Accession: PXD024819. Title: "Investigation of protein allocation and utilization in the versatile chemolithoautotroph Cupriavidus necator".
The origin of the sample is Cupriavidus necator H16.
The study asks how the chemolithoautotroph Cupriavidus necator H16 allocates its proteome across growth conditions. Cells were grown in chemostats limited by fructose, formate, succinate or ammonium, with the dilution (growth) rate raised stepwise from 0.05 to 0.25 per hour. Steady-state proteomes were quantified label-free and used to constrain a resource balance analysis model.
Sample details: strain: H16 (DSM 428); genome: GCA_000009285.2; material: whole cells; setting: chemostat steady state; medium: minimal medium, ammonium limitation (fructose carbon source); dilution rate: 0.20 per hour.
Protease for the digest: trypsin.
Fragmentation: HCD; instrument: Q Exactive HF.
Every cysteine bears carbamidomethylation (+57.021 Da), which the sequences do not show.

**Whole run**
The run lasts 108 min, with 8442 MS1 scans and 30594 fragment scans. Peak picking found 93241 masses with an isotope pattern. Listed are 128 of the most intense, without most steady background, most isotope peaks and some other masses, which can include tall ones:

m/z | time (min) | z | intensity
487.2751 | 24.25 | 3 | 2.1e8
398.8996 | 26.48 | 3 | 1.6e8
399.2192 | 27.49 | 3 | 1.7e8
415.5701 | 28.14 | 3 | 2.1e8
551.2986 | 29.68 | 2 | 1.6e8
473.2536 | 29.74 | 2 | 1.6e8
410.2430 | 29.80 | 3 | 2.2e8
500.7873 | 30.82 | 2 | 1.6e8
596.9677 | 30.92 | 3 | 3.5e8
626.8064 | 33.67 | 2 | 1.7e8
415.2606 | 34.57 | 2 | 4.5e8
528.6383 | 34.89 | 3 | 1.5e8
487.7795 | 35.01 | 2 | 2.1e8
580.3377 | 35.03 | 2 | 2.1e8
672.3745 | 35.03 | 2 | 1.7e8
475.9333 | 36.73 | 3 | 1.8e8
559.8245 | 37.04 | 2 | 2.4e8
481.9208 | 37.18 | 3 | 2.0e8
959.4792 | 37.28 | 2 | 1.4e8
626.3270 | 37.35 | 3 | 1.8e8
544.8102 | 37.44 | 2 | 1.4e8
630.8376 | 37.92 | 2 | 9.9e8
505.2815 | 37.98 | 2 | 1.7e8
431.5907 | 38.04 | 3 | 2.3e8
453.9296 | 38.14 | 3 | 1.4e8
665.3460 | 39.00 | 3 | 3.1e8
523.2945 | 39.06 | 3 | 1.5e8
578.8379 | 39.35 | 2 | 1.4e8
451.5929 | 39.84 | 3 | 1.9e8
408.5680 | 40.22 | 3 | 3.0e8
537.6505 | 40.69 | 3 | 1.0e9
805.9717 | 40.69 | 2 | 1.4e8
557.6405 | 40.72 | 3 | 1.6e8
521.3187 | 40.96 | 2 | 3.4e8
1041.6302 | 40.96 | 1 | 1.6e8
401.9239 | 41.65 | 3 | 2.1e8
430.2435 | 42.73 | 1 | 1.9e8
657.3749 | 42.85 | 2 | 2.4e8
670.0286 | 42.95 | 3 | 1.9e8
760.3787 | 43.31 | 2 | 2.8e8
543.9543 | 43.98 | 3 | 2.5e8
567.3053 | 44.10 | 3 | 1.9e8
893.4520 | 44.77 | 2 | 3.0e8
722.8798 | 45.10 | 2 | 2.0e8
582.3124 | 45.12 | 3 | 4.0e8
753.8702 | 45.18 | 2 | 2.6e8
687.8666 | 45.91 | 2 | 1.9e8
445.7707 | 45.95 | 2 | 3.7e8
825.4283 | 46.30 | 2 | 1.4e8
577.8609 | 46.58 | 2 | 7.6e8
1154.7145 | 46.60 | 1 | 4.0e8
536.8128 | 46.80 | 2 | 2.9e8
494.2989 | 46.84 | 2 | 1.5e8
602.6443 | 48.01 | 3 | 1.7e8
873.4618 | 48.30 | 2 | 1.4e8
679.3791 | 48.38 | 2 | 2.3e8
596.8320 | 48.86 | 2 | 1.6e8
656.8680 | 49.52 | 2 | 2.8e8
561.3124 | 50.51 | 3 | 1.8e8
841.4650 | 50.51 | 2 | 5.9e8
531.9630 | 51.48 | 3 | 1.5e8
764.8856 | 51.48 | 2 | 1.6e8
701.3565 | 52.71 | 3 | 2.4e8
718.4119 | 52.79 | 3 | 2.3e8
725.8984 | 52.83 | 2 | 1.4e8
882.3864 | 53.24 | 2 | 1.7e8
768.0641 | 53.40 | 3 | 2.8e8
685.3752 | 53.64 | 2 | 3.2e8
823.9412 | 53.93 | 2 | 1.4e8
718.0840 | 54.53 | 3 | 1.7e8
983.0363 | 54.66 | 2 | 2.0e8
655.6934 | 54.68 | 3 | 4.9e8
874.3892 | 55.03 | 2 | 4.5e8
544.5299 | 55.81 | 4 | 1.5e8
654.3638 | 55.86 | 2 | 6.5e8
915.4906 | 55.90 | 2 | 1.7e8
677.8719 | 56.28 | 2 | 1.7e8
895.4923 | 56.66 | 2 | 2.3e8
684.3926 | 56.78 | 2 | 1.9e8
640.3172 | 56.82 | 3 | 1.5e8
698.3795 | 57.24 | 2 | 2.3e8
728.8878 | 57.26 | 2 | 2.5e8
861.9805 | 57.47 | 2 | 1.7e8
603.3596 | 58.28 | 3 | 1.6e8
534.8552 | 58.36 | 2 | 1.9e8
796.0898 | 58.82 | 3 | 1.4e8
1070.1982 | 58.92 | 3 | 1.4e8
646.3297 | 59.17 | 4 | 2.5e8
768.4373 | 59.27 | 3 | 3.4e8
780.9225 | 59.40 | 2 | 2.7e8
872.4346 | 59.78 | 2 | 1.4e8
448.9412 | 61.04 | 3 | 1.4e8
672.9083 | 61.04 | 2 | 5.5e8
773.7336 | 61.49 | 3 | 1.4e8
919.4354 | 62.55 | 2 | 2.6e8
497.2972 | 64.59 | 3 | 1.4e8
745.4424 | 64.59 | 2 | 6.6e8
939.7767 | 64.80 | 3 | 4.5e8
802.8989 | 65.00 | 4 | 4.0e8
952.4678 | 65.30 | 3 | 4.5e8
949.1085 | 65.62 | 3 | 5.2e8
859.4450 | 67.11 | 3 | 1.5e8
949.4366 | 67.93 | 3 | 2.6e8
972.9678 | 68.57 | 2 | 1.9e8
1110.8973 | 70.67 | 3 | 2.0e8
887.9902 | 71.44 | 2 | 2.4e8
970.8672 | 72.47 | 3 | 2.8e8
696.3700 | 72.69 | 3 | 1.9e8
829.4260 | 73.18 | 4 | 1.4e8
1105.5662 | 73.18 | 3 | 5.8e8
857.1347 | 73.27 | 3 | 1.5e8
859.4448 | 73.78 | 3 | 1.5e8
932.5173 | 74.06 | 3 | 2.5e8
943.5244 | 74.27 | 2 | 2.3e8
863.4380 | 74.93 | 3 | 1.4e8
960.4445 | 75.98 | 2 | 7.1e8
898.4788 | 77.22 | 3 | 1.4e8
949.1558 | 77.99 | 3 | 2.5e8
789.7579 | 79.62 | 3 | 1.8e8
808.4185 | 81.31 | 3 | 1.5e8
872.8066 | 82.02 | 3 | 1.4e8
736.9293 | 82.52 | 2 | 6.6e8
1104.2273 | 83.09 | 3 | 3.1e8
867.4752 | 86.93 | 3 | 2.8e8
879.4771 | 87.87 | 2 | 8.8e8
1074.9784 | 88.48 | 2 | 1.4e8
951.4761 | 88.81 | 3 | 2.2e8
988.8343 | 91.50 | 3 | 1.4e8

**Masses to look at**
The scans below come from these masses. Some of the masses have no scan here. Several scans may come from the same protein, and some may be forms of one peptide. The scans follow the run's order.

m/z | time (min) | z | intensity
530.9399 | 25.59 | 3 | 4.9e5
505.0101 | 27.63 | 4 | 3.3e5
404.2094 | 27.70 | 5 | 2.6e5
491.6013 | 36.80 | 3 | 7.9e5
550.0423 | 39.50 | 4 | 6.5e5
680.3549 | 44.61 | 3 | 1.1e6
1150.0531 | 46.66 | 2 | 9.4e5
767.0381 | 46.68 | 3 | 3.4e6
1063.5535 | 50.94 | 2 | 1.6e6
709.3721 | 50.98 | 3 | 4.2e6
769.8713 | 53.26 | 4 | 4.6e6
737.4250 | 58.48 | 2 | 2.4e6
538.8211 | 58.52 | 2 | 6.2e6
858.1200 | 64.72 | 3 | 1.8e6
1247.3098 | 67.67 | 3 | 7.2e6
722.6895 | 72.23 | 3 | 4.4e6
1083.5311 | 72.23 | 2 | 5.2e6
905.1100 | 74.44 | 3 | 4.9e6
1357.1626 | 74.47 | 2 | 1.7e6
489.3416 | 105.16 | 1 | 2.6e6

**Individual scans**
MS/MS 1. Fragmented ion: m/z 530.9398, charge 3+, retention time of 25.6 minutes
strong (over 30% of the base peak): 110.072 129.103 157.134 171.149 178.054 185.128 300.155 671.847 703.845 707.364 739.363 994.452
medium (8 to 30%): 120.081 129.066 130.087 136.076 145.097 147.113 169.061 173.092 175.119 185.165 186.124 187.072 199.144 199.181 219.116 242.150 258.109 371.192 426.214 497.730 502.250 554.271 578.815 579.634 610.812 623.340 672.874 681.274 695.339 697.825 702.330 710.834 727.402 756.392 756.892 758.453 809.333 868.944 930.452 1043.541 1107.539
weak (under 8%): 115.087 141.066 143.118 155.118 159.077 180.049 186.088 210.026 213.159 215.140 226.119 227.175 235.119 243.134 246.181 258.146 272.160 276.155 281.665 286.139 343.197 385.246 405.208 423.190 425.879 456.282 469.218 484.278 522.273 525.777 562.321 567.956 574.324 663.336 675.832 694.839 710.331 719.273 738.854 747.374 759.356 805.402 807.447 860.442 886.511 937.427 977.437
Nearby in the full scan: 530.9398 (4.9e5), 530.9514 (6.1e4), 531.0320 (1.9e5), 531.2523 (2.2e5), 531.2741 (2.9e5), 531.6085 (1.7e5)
Best match: LAGELLGKQEEM(ox)EK - firm, 99%
From: Outer membrane protein assembly factor BamA (bamA, Q0KA24)
Explained peaks: 703.845 y12^2; 157.134 a2; 739.363 y13^2; 994.452 y8; 185.128 b2; 671.847 y12-CH4SO^2; 300.155 int GEL; 707.364 y13-CH4SO^2; 129.103 y1-H2O; 258.109 int QE; 930.452 y8-CH4SO; 147.113 y1; 554.271 y9^2; 610.812 y10^2; 187.072 int GE; 1107.539 y9; 497.730 y8^2; 809.333 y6; 371.192 b4; 129.066 int AG; 169.061 int GE-H2O; 578.815 y10-CH4SO^2; 130.087 y1-NH3; 681.274 y5; 199.181 int LL-CO; 186.124 int GK; 1043.541 y9-CH4SO; 242.150 b3; 456.282 a5; 159.077 int GE-CO; 343.197 a4; 227.175 int LL; 423.190 y3; 276.155 y2; 215.140 int EL-CO; 469.218 y7^2; 694.839 y12-H2O^2; 243.134 int EL; 937.427 y7; 258.146 y2-H2O; 484.278 b5; 522.273 y9-CH4SO^2

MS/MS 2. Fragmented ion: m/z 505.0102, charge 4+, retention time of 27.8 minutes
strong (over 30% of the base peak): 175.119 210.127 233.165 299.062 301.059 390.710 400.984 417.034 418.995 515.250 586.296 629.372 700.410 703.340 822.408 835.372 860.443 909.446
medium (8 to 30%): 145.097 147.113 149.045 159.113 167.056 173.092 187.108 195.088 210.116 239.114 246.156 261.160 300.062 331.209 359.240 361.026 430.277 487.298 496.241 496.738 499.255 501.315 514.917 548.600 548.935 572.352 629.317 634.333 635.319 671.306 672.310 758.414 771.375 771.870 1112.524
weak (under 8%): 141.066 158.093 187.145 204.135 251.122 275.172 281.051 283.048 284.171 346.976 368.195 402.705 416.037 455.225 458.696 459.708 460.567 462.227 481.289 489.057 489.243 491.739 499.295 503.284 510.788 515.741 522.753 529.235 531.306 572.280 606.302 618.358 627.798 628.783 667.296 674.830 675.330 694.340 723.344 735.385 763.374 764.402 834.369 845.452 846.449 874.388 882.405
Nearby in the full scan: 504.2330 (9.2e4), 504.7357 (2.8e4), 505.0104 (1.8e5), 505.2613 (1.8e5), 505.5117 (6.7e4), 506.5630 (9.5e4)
Best match: IFLTHGHVDHCAGAAALAR - firm, 99%
From: Hydroxyacylglutathione hydrolase (gloB3, Q0K5T1)
Explained peaks: 233.165 a2; 700.410 y8; 629.372 y7; 175.119 y1; 586.296 y17^3; 860.443 y9; 515.250 y15^3 isotope; 703.340 y14^2; 635.319 y18^3; 501.315 y5; 261.160 b2; 499.255 y10^2; 430.277 y4; 514.917 y15^3; 771.870 y15^2; 548.935 y16^3 isotope; 246.156 y2; 359.240 y3; 548.600 y16^3; 572.352 y6; 1112.524 y11; 158.093 y1-NH3; 694.340 y14-H2O^2; 606.302 y12^2; 675.330 y13^2 isotope; 723.344 b13^2; 674.830 y13^2

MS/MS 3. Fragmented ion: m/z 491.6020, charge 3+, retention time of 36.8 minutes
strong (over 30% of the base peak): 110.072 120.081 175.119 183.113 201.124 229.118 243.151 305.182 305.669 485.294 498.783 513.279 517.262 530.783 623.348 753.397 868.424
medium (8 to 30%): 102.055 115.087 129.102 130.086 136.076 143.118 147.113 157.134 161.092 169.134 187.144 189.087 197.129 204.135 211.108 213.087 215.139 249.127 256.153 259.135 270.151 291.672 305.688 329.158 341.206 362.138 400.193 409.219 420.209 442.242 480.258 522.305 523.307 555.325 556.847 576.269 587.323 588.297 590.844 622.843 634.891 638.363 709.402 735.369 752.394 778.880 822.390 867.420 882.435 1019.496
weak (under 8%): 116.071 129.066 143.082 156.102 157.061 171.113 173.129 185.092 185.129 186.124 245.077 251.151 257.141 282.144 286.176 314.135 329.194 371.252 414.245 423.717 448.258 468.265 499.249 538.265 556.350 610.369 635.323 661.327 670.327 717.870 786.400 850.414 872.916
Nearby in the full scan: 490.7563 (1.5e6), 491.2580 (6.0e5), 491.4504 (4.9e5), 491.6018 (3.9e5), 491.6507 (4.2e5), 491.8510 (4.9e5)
Best match: EVALTLM(ox)VDPGRR - good, 95%
From: Outer membrane protein assembly factor BamA (bamA, Q0KA24)
Explained peaks: 201.124 a2; 485.294 y4; 243.151 y4^2; 229.118 b2; 530.783 y9^2; 175.119 y1; 498.783 y9-CH4SO^2; 623.348 y11^2 isotope; 622.843 y11^2; 590.844 y11-CH4SO^2; 480.258 y8^2; 102.055 a1; 587.323 y10^2; 211.108 b2-H2O; 555.325 y10-CH4SO^2; 362.138 int M(ox)VD; 423.717 y7^2; 448.258 y8-CH4SO^2; 282.144 b3-H2O; 468.265 y4-NH3; 286.176 int ALT

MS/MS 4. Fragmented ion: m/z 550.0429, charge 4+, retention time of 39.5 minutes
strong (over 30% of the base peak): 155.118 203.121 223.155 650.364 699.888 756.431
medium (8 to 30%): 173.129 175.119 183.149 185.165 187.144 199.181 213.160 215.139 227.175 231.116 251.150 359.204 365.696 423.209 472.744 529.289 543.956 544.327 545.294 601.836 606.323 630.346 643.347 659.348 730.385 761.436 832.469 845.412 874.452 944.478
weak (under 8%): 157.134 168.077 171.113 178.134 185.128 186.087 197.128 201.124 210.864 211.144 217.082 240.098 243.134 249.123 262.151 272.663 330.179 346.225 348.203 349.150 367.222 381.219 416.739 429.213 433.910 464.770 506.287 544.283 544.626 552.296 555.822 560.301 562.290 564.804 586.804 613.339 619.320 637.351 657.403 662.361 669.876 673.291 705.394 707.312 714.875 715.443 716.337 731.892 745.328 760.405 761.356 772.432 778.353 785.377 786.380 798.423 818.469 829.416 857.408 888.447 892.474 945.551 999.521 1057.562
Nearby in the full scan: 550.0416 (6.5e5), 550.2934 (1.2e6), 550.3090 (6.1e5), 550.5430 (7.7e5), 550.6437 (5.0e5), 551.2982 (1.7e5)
Best match: RGSAGEDLAIDVALAGPAEARR isolated at M+2 - fair, 65% or other - speculative, 35%
From: DUF2817 domain-containing protein (H16_A2094, Q0K9X8), if the peptide is right
Explained peaks: 545.294 p-NH3^4; 175.119 y1; 613.339 y12^2; 673.291 b7; 705.394 y14^2; 786.380 b8; 669.876 y13^2; 555.822 y11^2; 829.416 a9; 857.408 b9; 619.320 b13-H2O^2; 888.447 b19-H2O^2; 429.213 b5; 506.287 y10^2

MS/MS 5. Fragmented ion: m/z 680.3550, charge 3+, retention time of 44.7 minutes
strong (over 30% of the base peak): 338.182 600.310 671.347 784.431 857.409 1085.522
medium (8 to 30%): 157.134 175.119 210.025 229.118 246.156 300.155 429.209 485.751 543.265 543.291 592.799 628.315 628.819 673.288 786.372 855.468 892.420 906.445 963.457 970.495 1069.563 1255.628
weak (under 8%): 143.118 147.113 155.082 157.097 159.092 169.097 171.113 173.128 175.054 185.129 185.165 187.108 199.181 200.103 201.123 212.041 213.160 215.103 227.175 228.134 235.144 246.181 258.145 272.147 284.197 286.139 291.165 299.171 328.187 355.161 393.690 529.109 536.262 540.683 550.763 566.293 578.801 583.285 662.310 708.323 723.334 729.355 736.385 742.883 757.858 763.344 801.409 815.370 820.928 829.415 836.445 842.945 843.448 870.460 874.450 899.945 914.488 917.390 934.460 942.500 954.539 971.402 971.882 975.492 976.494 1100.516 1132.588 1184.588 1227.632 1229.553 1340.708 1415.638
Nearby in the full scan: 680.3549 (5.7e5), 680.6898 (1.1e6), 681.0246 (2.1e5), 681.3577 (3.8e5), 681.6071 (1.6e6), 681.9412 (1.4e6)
Best match: RGSAGEDLAIDVALAGPAEAR - firm, 99%
From: DUF2817 domain-containing protein (H16_A2094, Q0K9X8)
Explained peaks: 600.310 y6; 1085.522 b11; 671.347 y7; 857.409 b9; 784.431 y8; 543.265 b11^2; 855.468 y9; 429.209 b9^2; 1255.628 b13; 786.372 b8; 592.799 b12^2; 673.288 b7; 543.291 y5; 485.751 b10^2; 246.156 y2; 970.495 b10; 175.119 y1; 628.819 b13^2 isotope; 1069.563 y11; 229.118 int DL; 628.315 b13^2; 157.134 int LA-CO; 300.155 int DLA; 187.108 int DV-CO; 185.129 int LA; 393.690 b8^2; 215.103 int DV; 286.139 int DVA; 143.118 int VA-CO; 1184.588 b12; 171.113 int VA; 201.123 int DL-CO; 954.539 y10; 284.197 int VAL; 583.285 y6-NH3; 272.147 y5^2; 829.415 a9; 328.187 int IDV; 1227.632 a13; 155.082 int GP; 942.500 a10; 169.097 int PA; 355.161 int GPAE

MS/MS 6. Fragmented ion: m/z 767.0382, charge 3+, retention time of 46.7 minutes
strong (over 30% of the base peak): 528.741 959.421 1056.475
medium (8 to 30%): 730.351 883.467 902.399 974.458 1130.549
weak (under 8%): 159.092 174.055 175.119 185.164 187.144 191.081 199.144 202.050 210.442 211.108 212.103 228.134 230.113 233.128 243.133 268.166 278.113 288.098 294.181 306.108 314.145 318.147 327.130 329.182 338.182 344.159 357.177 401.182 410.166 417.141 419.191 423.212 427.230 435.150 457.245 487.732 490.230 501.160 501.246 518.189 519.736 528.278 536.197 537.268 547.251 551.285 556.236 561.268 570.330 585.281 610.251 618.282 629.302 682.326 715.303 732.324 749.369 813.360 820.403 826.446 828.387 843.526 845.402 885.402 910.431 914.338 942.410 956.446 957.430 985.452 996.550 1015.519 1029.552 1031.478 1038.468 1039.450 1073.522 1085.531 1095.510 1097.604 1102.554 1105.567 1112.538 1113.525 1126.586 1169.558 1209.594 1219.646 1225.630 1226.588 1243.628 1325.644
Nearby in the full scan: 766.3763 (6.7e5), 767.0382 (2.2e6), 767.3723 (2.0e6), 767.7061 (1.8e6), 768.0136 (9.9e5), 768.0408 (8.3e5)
Best match: GPYTQANLEVGLPGGDTQYYR - firm, 99%
From: Outer membrane protein assembly factor BamA (bamA, Q0KA24)
Explained peaks: 1056.475 y9; 528.741 y9^2; 959.421 y8; 730.351 y5; 1130.549 b11; 902.399 y7; 974.458 b9; 1226.588 y11; 1113.525 b11-NH3; 327.130 int PGGD; 175.119 y1; 957.430 b9-NH3; 828.387 b8-NH3; 1112.538 b11-H2O; 228.134 int NL; 519.736 y9-H2O^2; 501.246 y3; 629.302 y4; 732.324 b7; 1039.450 y9-NH3; 338.182 y2; 212.103 int PGG; 715.303 b7-NH3; 547.251 b5; 956.446 b9-H2O; 1038.468 y9-H2O; 1243.628 b12; 419.191 b4; 618.282 b6; 1073.522 b10; 427.230 int QANL; 1225.630 b12-H2O; 318.147 b3; 1169.558 y10; 357.177 int NLE; 561.268 int PYTQA; 1325.644 y12; 243.133 int LE; 1102.554 a11; 490.230 int PYTQ; 556.236 int TQYY; 401.182 b4-H2O; 230.113 int TQ; 585.281 y10^2; 314.145 int QAN; 268.166 int GLP

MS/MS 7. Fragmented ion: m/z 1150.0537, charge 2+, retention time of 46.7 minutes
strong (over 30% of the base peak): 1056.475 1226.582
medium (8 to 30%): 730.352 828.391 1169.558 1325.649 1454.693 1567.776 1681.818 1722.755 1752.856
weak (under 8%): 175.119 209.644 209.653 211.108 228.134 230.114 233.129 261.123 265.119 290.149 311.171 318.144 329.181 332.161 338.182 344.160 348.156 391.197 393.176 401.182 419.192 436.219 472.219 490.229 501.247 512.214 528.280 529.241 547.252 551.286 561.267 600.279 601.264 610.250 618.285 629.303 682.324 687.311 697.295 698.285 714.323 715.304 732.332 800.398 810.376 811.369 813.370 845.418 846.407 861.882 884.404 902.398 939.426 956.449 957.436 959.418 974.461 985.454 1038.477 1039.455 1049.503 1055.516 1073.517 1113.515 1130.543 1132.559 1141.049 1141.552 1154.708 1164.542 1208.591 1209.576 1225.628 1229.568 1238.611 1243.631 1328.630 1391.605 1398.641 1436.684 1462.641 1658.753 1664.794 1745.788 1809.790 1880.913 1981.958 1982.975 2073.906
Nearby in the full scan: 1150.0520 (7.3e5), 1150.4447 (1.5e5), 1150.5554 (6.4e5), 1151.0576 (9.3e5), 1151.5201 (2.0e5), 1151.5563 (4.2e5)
The same neutral mass as scan 6, in a different charge state and at about the same time. Recurring here: scan 6's y4, y5, y7, y8, y9, y10, y11 and y12.
Best match: GPYTQANLEVGLPGGDTQYYR - firm, 99%
From: Outer membrane protein assembly factor BamA (bamA, Q0KA24)
Explained peaks: 1056.475 y9; 1226.582 y11; 1325.649 y12; 1454.693 y13; 1752.856 y16; 1681.818 y15; 730.352 y5; 1567.776 y14; 1169.558 y10; 828.391 b8-NH3; 228.134 int NL; 715.304 b7-NH3; 419.192 b4; 401.182 b4-H2O; 1243.631 b12; 957.436 b9-NH3; 175.119 y1; 1113.515 b11-NH3; 845.418 b8; 547.252 b5; 600.279 b6-H2O; 618.285 b6; 959.418 y8; 1880.913 y17; 338.182 y2; 318.144 b3; 561.267 int PYTQA; 974.461 b9; 1039.455 y9-NH3; 1073.517 b10; 529.241 b5-H2O; 1141.552 p-NH3^2; 956.449 b9-H2O; 233.129 int PY-CO; 1225.628 b12-H2O; 490.229 int PYTQ; 1436.684 y13-H2O; 1982.975 y18 isotope; 501.247 y3; 732.332 b7; 230.114 int TQ; 902.398 y7; 1130.543 b11; 261.123 int PY; 1664.794 y15-NH3; 714.323 b7-H2O; 391.197 a4; 1981.958 y18; 1141.049 p-H2O^2; 1055.516 b10-H2O; 290.149 a3; 601.264 b6-NH3; 393.176 int YTQ; 629.303 y4; 265.119 int YT

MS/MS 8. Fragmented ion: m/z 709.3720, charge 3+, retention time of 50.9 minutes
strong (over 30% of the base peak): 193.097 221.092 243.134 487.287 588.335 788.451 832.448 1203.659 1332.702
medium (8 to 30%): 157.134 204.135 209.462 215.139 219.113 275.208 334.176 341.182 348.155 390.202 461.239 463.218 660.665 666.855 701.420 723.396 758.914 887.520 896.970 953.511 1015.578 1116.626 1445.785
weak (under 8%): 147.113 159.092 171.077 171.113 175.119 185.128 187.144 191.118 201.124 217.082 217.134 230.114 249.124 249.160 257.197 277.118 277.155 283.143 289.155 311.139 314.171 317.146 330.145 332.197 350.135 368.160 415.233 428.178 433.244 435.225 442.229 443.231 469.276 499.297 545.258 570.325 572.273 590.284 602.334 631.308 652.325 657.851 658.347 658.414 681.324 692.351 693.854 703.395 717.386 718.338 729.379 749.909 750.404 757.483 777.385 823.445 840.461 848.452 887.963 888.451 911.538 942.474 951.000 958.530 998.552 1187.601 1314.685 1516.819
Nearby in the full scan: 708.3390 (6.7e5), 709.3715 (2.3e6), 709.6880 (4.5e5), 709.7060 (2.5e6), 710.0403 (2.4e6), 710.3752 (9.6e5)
Best match: GYLEFAIESTQVSITPDKK - firm, 99%
From: Outer membrane protein assembly factor BamA (bamA, Q0KA24)
Explained peaks: 193.097 a2; 221.092 b2; 788.451 y7; 487.287 y4; 243.134 int LE; 832.448 y15^2; 1332.702 y12; 1203.659 y11; 588.335 y5; 334.176 b3; 887.520 y8; 758.914 y14^2; 275.208 y2; 896.970 y16^2; 215.139 int IT; 723.396 y13^2; 348.155 int EFA; 953.511 y17^2; 461.239 int LEFA; 1116.626 y10; 666.855 y12^2; 219.113 int FA; 341.182 int PDK; 1015.578 y9; 463.218 b4; 390.202 int LEF; 157.134 int AI-CO; 1445.785 y13; 701.420 y6; 185.128 int AI; 887.963 y16-H2O^2; 147.113 y1; 277.118 int EF; 191.118 int FA-CO; 249.124 int EF-CO; 602.334 y11^2; 330.145 int EFA-H2O; 1314.685 y12-H2O; 658.347 y12-NH3^2; 314.171 int AIE; 332.197 int FAI; 998.552 y9-NH3; 750.404 y14-NH3^2; 201.124 int SI; 823.445 y15-H2O^2; 657.851 y12-H2O^2; 888.451 y16-NH3^2; 1516.819 y14; 435.225 a4; 249.160 int YL-CO; 217.082 int ES; 442.229 int TPDK; 749.909 y14-H2O^2; 681.324 b6; 570.325 y5-H2O; 277.155 int YL; 230.114 int TQ; 317.146 int STQ; 187.144 int IT-CO; 257.197 y2-H2O; 469.276 y4-H2O

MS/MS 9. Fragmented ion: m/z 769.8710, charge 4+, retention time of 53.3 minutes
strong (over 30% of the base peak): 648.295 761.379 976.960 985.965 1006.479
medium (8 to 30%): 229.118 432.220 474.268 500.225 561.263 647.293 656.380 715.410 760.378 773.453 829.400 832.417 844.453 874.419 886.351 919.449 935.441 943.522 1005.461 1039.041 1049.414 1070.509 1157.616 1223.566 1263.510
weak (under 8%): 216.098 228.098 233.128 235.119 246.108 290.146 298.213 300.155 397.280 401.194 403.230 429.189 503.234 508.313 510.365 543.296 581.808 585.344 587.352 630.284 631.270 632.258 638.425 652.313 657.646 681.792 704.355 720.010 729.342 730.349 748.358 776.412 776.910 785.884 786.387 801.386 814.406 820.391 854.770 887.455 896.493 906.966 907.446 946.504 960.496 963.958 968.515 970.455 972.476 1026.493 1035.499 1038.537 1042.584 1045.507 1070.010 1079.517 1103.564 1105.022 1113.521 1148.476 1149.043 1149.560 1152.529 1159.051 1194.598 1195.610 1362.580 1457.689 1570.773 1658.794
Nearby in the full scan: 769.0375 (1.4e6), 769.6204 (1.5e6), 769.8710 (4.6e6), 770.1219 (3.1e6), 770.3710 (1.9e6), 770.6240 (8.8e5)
Best match: GYAHAFINMFAPHLSPDTVSSALSEQER isolated at M+1 - firm, 99%
From: CysB family HTH-type transcriptional regulator (cysB, Q0K9I8)
Explained peaks: 648.295 y5; 761.379 y6; 985.965 b18^2; 1006.479 y9; 976.960 b18-H2O^2; 919.449 y8; 832.417 y7; 935.441 b17^2; 561.263 y4; 829.400 b15^2; 1223.566 b11; 432.220 y3; 500.225 b5; 760.378 b7; 1005.461 b9; 1070.509 b20-NH3^2; 647.293 b6; 874.419 b8; 1035.499 b19^2; 1152.529 b10; 1026.493 b19-H2O^2; 429.189 b4; 786.387 b14^2 isotope; 228.098 int SSA-H2O; 785.884 b14^2; 729.342 b13^2; 235.119 int PH; 1070.010 b20-H2O^2; 1113.521 b21-H2O^2; 657.646 b18^3; 820.391 b15-H2O^2; 1149.043 b22-H2O^2; 814.406 y7-H2O; 1570.773 b14; 801.386 y15-NH3^2; 401.194 a4; 1457.689 b13; 503.234 b9^2; 630.284 y5-H2O; 246.108 int SSA; 631.270 y5-NH3

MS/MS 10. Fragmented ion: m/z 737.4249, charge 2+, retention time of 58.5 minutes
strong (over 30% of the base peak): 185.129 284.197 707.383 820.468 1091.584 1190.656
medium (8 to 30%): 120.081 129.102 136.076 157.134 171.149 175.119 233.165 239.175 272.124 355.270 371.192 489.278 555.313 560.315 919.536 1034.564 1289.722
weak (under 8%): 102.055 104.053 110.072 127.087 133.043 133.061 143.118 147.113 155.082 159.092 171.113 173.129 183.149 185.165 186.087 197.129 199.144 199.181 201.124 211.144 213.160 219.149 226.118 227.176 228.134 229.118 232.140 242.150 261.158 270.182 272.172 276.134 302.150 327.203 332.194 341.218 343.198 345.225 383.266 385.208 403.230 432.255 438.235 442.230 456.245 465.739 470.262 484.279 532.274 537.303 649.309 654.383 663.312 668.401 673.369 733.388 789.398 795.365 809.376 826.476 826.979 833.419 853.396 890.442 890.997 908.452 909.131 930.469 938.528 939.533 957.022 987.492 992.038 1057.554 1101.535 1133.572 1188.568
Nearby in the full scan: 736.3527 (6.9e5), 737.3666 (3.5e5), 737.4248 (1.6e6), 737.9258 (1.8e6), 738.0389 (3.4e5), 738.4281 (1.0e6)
Best match: LAVVGDVLFAGSIGR - firm, 99%
From: Hydroxyacylglutathione hydrolase (gloB3, Q0K5T1)
Explained peaks: 1091.584 y11; 185.129 b2; 284.197 b3; 820.468 y8; 707.383 y7; 1190.656 y12; 120.081 imm(F); 560.315 y6; 919.536 y9; 1034.564 y10; 157.134 a2; 489.278 y5; 171.149 int VV-CO; 175.119 y1; 371.192 int VVGD; 555.313 b6; 272.124 int VGD; 1289.722 y13; 355.270 a4; 199.144 int VV; 232.140 y2; 201.124 int SI; 171.113 int AV; 383.266 b4; 654.383 b7; 270.182 int AVV; 143.118 int AV-CO; 432.255 y4; 385.208 int GDVL; 213.160 int VL; 173.129 int SI-CO; 185.165 int VL-CO; 537.303 b6-H2O; 345.225 y3; 327.203 int AVVG; 276.134 int FAG
Further peaks fit a co-eluting peptide: LFSDAGFAVISGGGPGIMEAANK [z=3] - 147.113 y1; 261.158 b2; 332.194 y3; 403.230 y4; 532.274 y5; 663.312 y6; 833.419 y8; 908.452 b9; 930.469 y9; 987.492 y10; 1101.535 y12; 1188.568 y13

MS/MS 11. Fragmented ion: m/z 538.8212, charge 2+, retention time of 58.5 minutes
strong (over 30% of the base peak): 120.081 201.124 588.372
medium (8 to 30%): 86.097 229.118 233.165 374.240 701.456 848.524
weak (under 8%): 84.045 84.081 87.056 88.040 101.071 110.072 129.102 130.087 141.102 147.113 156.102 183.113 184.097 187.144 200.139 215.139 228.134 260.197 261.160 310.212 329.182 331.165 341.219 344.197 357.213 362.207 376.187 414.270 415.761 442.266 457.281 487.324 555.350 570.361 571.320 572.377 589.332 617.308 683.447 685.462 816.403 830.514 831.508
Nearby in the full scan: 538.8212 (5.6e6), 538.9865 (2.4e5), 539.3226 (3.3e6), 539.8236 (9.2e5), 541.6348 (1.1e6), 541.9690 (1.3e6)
Best match: DIFLTLNIK - firm, 99%
From: Outer membrane protein assembly factor BamA (bamA, Q0KA24)
Explained peaks: 201.124 a2; 120.081 imm(F); 588.372 y5; 229.118 b2; 848.524 y7; 86.097 imm(L/I); 701.456 y6; 233.165 int IF-CO; 374.240 y3; 329.182 int TLN; 376.187 b3; 261.160 int IF; 487.324 y4; 442.266 int LTLN; 147.113 y1; 260.197 y2; 415.761 y7-H2O^2; 228.134 int LN; 357.213 y3-NH3; 362.207 int FLT; 215.139 int LT; 129.102 y1-H2O; 683.447 y6-H2O; 344.197 int FLT-H2O; 200.139 int LN-CO; 88.040 a1; 130.087 y1-NH3; 87.056 imm(N); 84.081 imm(K-NH3); 830.514 y7-H2O; 187.144 int LT-CO; 341.219 int LNI; 570.361 y5-H2O
Further peaks fit a co-eluting peptide: M(ox)RAELAQLLALLQK [z=3] - 572.377 y5; 617.308 b5; 685.462 y6; 816.403 b7

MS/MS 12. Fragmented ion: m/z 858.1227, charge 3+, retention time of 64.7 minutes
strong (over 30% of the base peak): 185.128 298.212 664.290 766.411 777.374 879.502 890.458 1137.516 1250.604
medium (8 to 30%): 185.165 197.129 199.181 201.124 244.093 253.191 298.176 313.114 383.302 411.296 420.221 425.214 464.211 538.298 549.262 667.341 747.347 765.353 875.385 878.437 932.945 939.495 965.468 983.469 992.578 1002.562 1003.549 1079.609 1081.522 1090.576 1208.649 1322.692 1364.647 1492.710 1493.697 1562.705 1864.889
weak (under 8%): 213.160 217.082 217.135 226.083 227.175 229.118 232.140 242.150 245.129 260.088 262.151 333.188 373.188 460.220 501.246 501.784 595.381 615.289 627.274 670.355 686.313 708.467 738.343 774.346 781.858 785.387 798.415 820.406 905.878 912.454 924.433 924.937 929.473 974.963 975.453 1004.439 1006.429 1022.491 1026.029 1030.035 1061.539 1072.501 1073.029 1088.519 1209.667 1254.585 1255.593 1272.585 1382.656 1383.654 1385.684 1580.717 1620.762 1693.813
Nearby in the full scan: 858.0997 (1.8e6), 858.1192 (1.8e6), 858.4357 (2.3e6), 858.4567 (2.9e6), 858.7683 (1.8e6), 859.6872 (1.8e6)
Best match: ALLIPVTPFQQNCSLLIDESTGR - firm, 99%
From: Hydroxyacylglutathione hydrolase (gloB3, Q0K5T1)
Explained peaks: 298.212 b3; 664.290 y6; 777.374 y7; 185.128 b2; 1250.604 y11; 890.458 y8; 932.945 y16^2; 1364.647 y12; 1090.576 y10; 1003.549 y9; 411.296 b4; 549.262 y5; 199.181 int LL-CO; 983.469 y17^2; 1081.522 y19^2; 298.176 int PVT; 383.302 a4; 197.129 int PV; 201.124 int VT; 420.221 y4; 1492.710 y13; 1864.889 y16; 373.188 int PFQ; 924.937 y16-NH3^2 isotope; 227.175 int LL; 501.246 int PFQQ; 232.140 y2; 615.289 int PFQQN; 229.118 int ID; 708.467 b7; 333.188 y3; 245.129 int PF; 924.433 y16-NH3^2; 974.963 y17-NH3^2; 1620.762 y14; 738.343 y13-NH3^2; 217.135 int PF-CO; 670.355 int PVTPFQ; 217.082 int ES

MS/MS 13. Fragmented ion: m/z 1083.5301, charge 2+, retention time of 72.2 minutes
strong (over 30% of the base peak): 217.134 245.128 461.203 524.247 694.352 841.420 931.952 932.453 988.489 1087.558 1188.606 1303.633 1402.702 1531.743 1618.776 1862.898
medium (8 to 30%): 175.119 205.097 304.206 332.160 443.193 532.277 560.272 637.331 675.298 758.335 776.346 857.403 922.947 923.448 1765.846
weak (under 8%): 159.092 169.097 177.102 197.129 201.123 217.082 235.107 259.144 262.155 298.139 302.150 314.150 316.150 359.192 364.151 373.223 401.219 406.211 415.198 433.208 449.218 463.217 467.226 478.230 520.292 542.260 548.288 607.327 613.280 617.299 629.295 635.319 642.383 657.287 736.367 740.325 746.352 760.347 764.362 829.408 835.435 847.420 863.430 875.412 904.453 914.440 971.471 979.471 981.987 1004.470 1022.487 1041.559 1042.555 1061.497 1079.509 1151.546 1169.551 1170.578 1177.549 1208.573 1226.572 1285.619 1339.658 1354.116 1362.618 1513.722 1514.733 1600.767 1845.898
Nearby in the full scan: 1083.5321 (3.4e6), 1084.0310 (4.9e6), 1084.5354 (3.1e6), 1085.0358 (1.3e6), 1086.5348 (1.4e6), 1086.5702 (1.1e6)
Best match: FGVPFSEVDTVFFGIGYER - firm, 99%
From: Outer membrane protein assembly factor BamA (bamA, Q0KA24)
Explained peaks: 988.489 y8; 1303.633 y11; 1618.776 y14; 217.134 int PF-CO; 1402.702 y12; 694.352 y6; 1188.606 y10; 932.453 y16^2 isotope; 524.247 y4; 461.203 int PFSE; 841.420 y7; 245.128 int PF; 1862.898 b17; 931.952 y16^2; 1087.558 y9; 1531.743 y13; 675.298 int PFSEVD; 560.272 int PFSEV; 332.160 int PFS; 205.097 b2; 1765.846 y15; 923.448 y16-H2O^2 isotope; 175.119 y1; 922.947 y16-H2O^2; 637.331 y5; 314.150 int PFS-H2O; 764.362 b7; 467.226 y3; 401.219 b4; 449.218 y3-H2O; 316.150 int SEV; 1600.767 y14-H2O; 217.082 int SE; 1285.619 y11-H2O; 863.430 b8; 520.292 a5; 373.223 a4; 736.367 a7; 197.129 int VP; 364.151 int FSE; 548.288 b5; 235.107 int FS; 746.352 b7-H2O; 607.327 a6; 1061.497 b10-H2O; 463.217 int FSEV; 298.139 int SEV-H2O; 201.123 int TV; 835.435 a8; 1514.733 y13-H2O isotope; 1513.722 y13-H2O; 971.471 y8-NH3; 177.102 a2; 635.319 b6; 1079.509 b10

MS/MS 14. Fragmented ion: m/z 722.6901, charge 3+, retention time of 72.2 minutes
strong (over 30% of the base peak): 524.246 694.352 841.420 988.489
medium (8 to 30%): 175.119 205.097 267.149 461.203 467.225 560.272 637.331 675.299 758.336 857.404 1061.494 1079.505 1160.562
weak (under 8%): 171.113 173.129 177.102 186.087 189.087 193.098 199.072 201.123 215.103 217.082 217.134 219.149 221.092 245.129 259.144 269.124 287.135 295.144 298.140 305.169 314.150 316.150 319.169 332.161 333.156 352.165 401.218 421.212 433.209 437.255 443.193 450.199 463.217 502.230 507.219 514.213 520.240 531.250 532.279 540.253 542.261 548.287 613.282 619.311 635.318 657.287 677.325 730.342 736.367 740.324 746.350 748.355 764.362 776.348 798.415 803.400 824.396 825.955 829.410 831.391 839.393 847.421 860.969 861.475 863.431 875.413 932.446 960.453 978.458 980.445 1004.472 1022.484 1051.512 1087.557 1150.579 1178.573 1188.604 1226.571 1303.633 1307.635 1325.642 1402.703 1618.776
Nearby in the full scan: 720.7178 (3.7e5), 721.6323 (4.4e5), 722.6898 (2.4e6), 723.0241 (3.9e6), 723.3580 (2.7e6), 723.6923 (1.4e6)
The same neutral mass as scan 13, at another charge and at about the same time. Shared peaks include that scan's y6, y7, y8, y9, y10, y11, y12 and y14.
Best match: FGVPFSEVDTVFFGIGYER - firm, 99%
From: Outer membrane protein assembly factor BamA (bamA, Q0KA24)
Explained peaks: 694.352 y6; 841.420 y7; 988.489 y8; 524.246 y4; 205.097 b2; 637.331 y5; 675.299 int PFSEVD; 175.119 y1; 1061.494 b10-H2O; 267.149 int FF-CO; 1079.505 b10; 560.272 int PFSEV; 467.225 y3; 461.203 int PFSE; 1160.562 b11-H2O; 217.134 int PF-CO; 764.362 b7; 978.458 b9; 1178.573 b11; 352.165 int FFG; 1303.633 y11; 1087.557 y9; 863.431 b8; 295.144 int FF; 245.129 int PF; 332.161 int PFS; 507.219 y4-NH3; 1188.604 y10; 1325.642 b12; 548.287 b5; 677.325 y6-NH3; 177.102 a2; 298.140 int SEV-H2O; 316.150 int SEV; 199.072 int SE-H2O; 287.135 y2-NH3; 746.350 b7-H2O; 421.212 y7^2; 217.082 int SE; 1618.776 y14; 193.098 int GY-CO; 171.113 int GI; 173.129 int TV-CO; 314.150 int PFS-H2O; 1402.703 y12; 463.217 int FSEV; 1307.635 b12-H2O; 824.396 y7-NH3; 319.169 y5^2; 221.092 int GY; 1051.512 a10; 450.199 y3-NH3; 201.123 int TV; 635.318 b6; 215.103 int VD; 736.367 a7; 1150.579 a11; 189.087 int SE-CO; 960.453 b9-H2O; 401.218 b4

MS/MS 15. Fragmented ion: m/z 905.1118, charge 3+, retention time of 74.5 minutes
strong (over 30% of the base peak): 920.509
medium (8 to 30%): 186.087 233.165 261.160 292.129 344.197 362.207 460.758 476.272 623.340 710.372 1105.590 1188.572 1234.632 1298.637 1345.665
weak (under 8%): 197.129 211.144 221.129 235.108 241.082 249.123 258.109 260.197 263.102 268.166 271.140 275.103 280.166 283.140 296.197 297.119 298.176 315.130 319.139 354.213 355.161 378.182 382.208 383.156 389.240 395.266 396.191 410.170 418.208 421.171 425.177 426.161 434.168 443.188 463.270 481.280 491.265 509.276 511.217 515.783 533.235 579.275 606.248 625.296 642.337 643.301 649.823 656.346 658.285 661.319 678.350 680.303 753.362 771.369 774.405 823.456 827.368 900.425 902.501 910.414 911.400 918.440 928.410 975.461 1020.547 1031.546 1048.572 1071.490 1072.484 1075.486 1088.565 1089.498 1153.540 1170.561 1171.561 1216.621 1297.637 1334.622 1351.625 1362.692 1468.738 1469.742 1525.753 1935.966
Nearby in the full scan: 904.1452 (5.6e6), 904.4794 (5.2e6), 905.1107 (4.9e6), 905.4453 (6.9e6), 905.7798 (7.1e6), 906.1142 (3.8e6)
Best match: LFTFFDFGNVYQEGQPLSFSELK - firm, 99%
From: Outer membrane protein assembly factor BamA (bamA, Q0KA24)
Explained peaks: 920.509 y8; 710.372 y6; 1105.590 y10; 1234.632 y11; 233.165 a2; 1188.572 b10; 460.758 y8^2; 261.160 b2; 292.129 int YQ; 476.272 y4; 186.087 int GQ; 1345.665 y12-NH3; 623.340 y5; 362.207 b3; 344.197 b3-H2O; 1525.753 y13; 1362.692 y12; 258.109 int QE; 260.197 y2; 315.130 int QEG; 1171.561 b10-H2O isotope; 823.456 y7; 1089.498 b9; 1170.561 b10-H2O; 249.123 int FT; 297.119 int QEG-H2O; 1031.546 y9-NH3; 661.319 int PLSFSE; 771.369 b6; 283.140 int GQP; 1072.484 b9-NH3; 491.265 b4-H2O; 421.171 int YQE; 211.144 int PL; 221.129 int FT-CO; 511.217 int TFFD; 1216.621 y11-H2O; 1071.490 b9-H2O; 753.362 b6-H2O; 902.501 y8-H2O; 298.176 int PLS; 900.425 b7-H2O; 1048.572 y9; 1088.565 y10-NH3; 280.166 int PLS-H2O; 396.191 int FTF; 410.170 int FFD; 443.188 int QEGQ; 509.276 b4; 918.440 b7; 319.139 int FGN; 389.240 y3; 378.182 int FTF-H2O; 235.108 int SF; 975.461 b8; 271.140 int GNV; 481.280 a4; 418.208 int FGNV; 515.783 y9-H2O^2; 263.102 int FD; 1351.625 b11; 656.346 b5; 434.168 int DFGN

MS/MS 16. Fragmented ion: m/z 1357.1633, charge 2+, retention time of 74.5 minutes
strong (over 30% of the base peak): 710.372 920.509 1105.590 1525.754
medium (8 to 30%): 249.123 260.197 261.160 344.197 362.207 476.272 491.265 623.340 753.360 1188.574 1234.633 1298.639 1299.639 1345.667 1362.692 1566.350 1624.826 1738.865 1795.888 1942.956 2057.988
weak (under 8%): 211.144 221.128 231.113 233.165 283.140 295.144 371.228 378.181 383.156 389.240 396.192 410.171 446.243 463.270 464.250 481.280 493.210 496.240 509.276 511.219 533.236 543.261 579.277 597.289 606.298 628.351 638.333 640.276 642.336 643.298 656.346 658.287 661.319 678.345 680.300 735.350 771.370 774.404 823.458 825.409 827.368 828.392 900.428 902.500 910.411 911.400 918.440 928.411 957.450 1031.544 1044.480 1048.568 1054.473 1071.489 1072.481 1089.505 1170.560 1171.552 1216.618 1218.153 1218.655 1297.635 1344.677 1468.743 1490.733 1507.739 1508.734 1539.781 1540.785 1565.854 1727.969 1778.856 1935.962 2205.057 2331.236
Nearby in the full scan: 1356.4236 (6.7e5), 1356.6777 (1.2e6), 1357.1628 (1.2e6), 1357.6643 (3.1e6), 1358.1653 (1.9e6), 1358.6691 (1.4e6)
The same neutral mass as scan 15, at another charge and at about the same time. The peaks in common include that scan's y6, y7, y8, y9, y10, y11, y12 and y13.
Best match: LFTFFDFGNVYQEGQPLSFSELK - firm, 99%
From: Outer membrane protein assembly factor BamA (bamA, Q0KA24)
Explained peaks: 920.509 y8; 1525.754 y13; 1105.590 y10; 710.372 y6; 1795.888 y16; 1234.633 y11; 476.272 y4; 1362.692 y12; 623.340 y5; 362.207 b3; 1624.826 y14; 261.160 b2; 1188.574 b10; 1345.667 y12-NH3; 2057.988 y18; 1942.956 y17; 344.197 b3-H2O; 249.123 int FT; 1738.865 y15; 753.360 b6-H2O; 260.197 y2; 491.265 b4-H2O; 511.219 int TFFD; 233.165 a2; 771.370 b6; 1171.552 b10-NH3; 2205.057 y19; 396.192 int FTF; 410.171 int FFD; 221.128 int FT-CO; 1089.505 b9; 378.181 int FTF-H2O; 902.500 y8-H2O; 1031.544 y9-NH3; 1170.560 b10-H2O; 900.428 b7-H2O; 1508.734 y13-NH3; 509.276 b4; 1216.618 y11-H2O; 481.280 a4; 1048.568 y9; 661.319 int PLSFSE; 211.144 int PL; 1778.856 y16-NH3; 1072.481 b9-NH3; 371.228 y3-H2O; 389.240 y3; 918.440 b7; 628.351 a5; 638.333 b5-H2O; 957.450 b8-H2O; 1507.739 y13-H2O; 1344.677 y12-H2O; 283.140 int GQP; 231.113 int FT-H2O; 823.458 y7; 295.144 int FF; 1071.489 b9-H2O; 656.346 b5; 543.261 int FTFF

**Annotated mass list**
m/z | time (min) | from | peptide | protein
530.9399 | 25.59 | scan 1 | LAGELLGKQEEM(ox)EK | bamA
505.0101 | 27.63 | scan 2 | IFLTHGHVDHCAGAAALAR | gloB3
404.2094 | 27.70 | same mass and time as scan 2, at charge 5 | IFLTHGHVDHCAGAAALAR | gloB3
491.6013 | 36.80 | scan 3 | EVALTLM(ox)VDPGRR | bamA
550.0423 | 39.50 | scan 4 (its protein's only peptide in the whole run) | RGSAGEDLAIDVALAGPAEARR isolated at M+2 (uncertain) | DUF2817 domain-containing protein (Q0K9X8), if the peptide is right (rests on one peptide)
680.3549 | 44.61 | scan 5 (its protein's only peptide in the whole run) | RGSAGEDLAIDVALAGPAEAR | DUF2817 domain-containing protein (Q0K9X8) (rests on one peptide)
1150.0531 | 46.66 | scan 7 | GPYTQANLEVGLPGGDTQYYR | bamA
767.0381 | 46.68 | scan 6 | GPYTQANLEVGLPGGDTQYYR | bamA
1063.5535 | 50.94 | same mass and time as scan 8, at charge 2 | GYLEFAIESTQVSITPDKK | bamA
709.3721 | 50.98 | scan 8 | GYLEFAIESTQVSITPDKK | bamA
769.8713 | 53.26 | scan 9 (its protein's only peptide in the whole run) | GYAHAFINMFAPHLSPDTVSSALSEQER isolated at M+1 | cysB (rests on one peptide)
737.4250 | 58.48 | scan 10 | LAVVGDVLFAGSIGR | gloB3
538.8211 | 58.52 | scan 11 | DIFLTLNIK | bamA
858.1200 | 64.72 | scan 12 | ALLIPVTPFQQNCSLLIDESTGR | gloB3
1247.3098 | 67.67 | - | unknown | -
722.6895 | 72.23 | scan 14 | FGVPFSEVDTVFFGIGYER | bamA
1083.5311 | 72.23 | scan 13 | FGVPFSEVDTVFFGIGYER | bamA
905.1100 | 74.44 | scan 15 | LFTFFDFGNVYQEGQPLSFSELK | bamA
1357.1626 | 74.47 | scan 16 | LFTFFDFGNVYQEGQPLSFSELK | bamA
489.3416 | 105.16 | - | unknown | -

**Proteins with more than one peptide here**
- Scans 1, 3, 6, 7, 8, 11, 13, 14, 15 and 16: 7 peptides of Outer membrane protein assembly factor BamA (bamA, Q0KA24). These scans cover residues 272-299, 311-324, 372-384, 554-572, 623-643 and 736-758 of its 801 residues.
- Scans 2, 10 and 12: 3 peptides of Hydroxyacylglutathione hydrolase (gloB3, Q0K5T1). These scans cover residues 3-25, 52-70 and 146-160 of its 216 residues.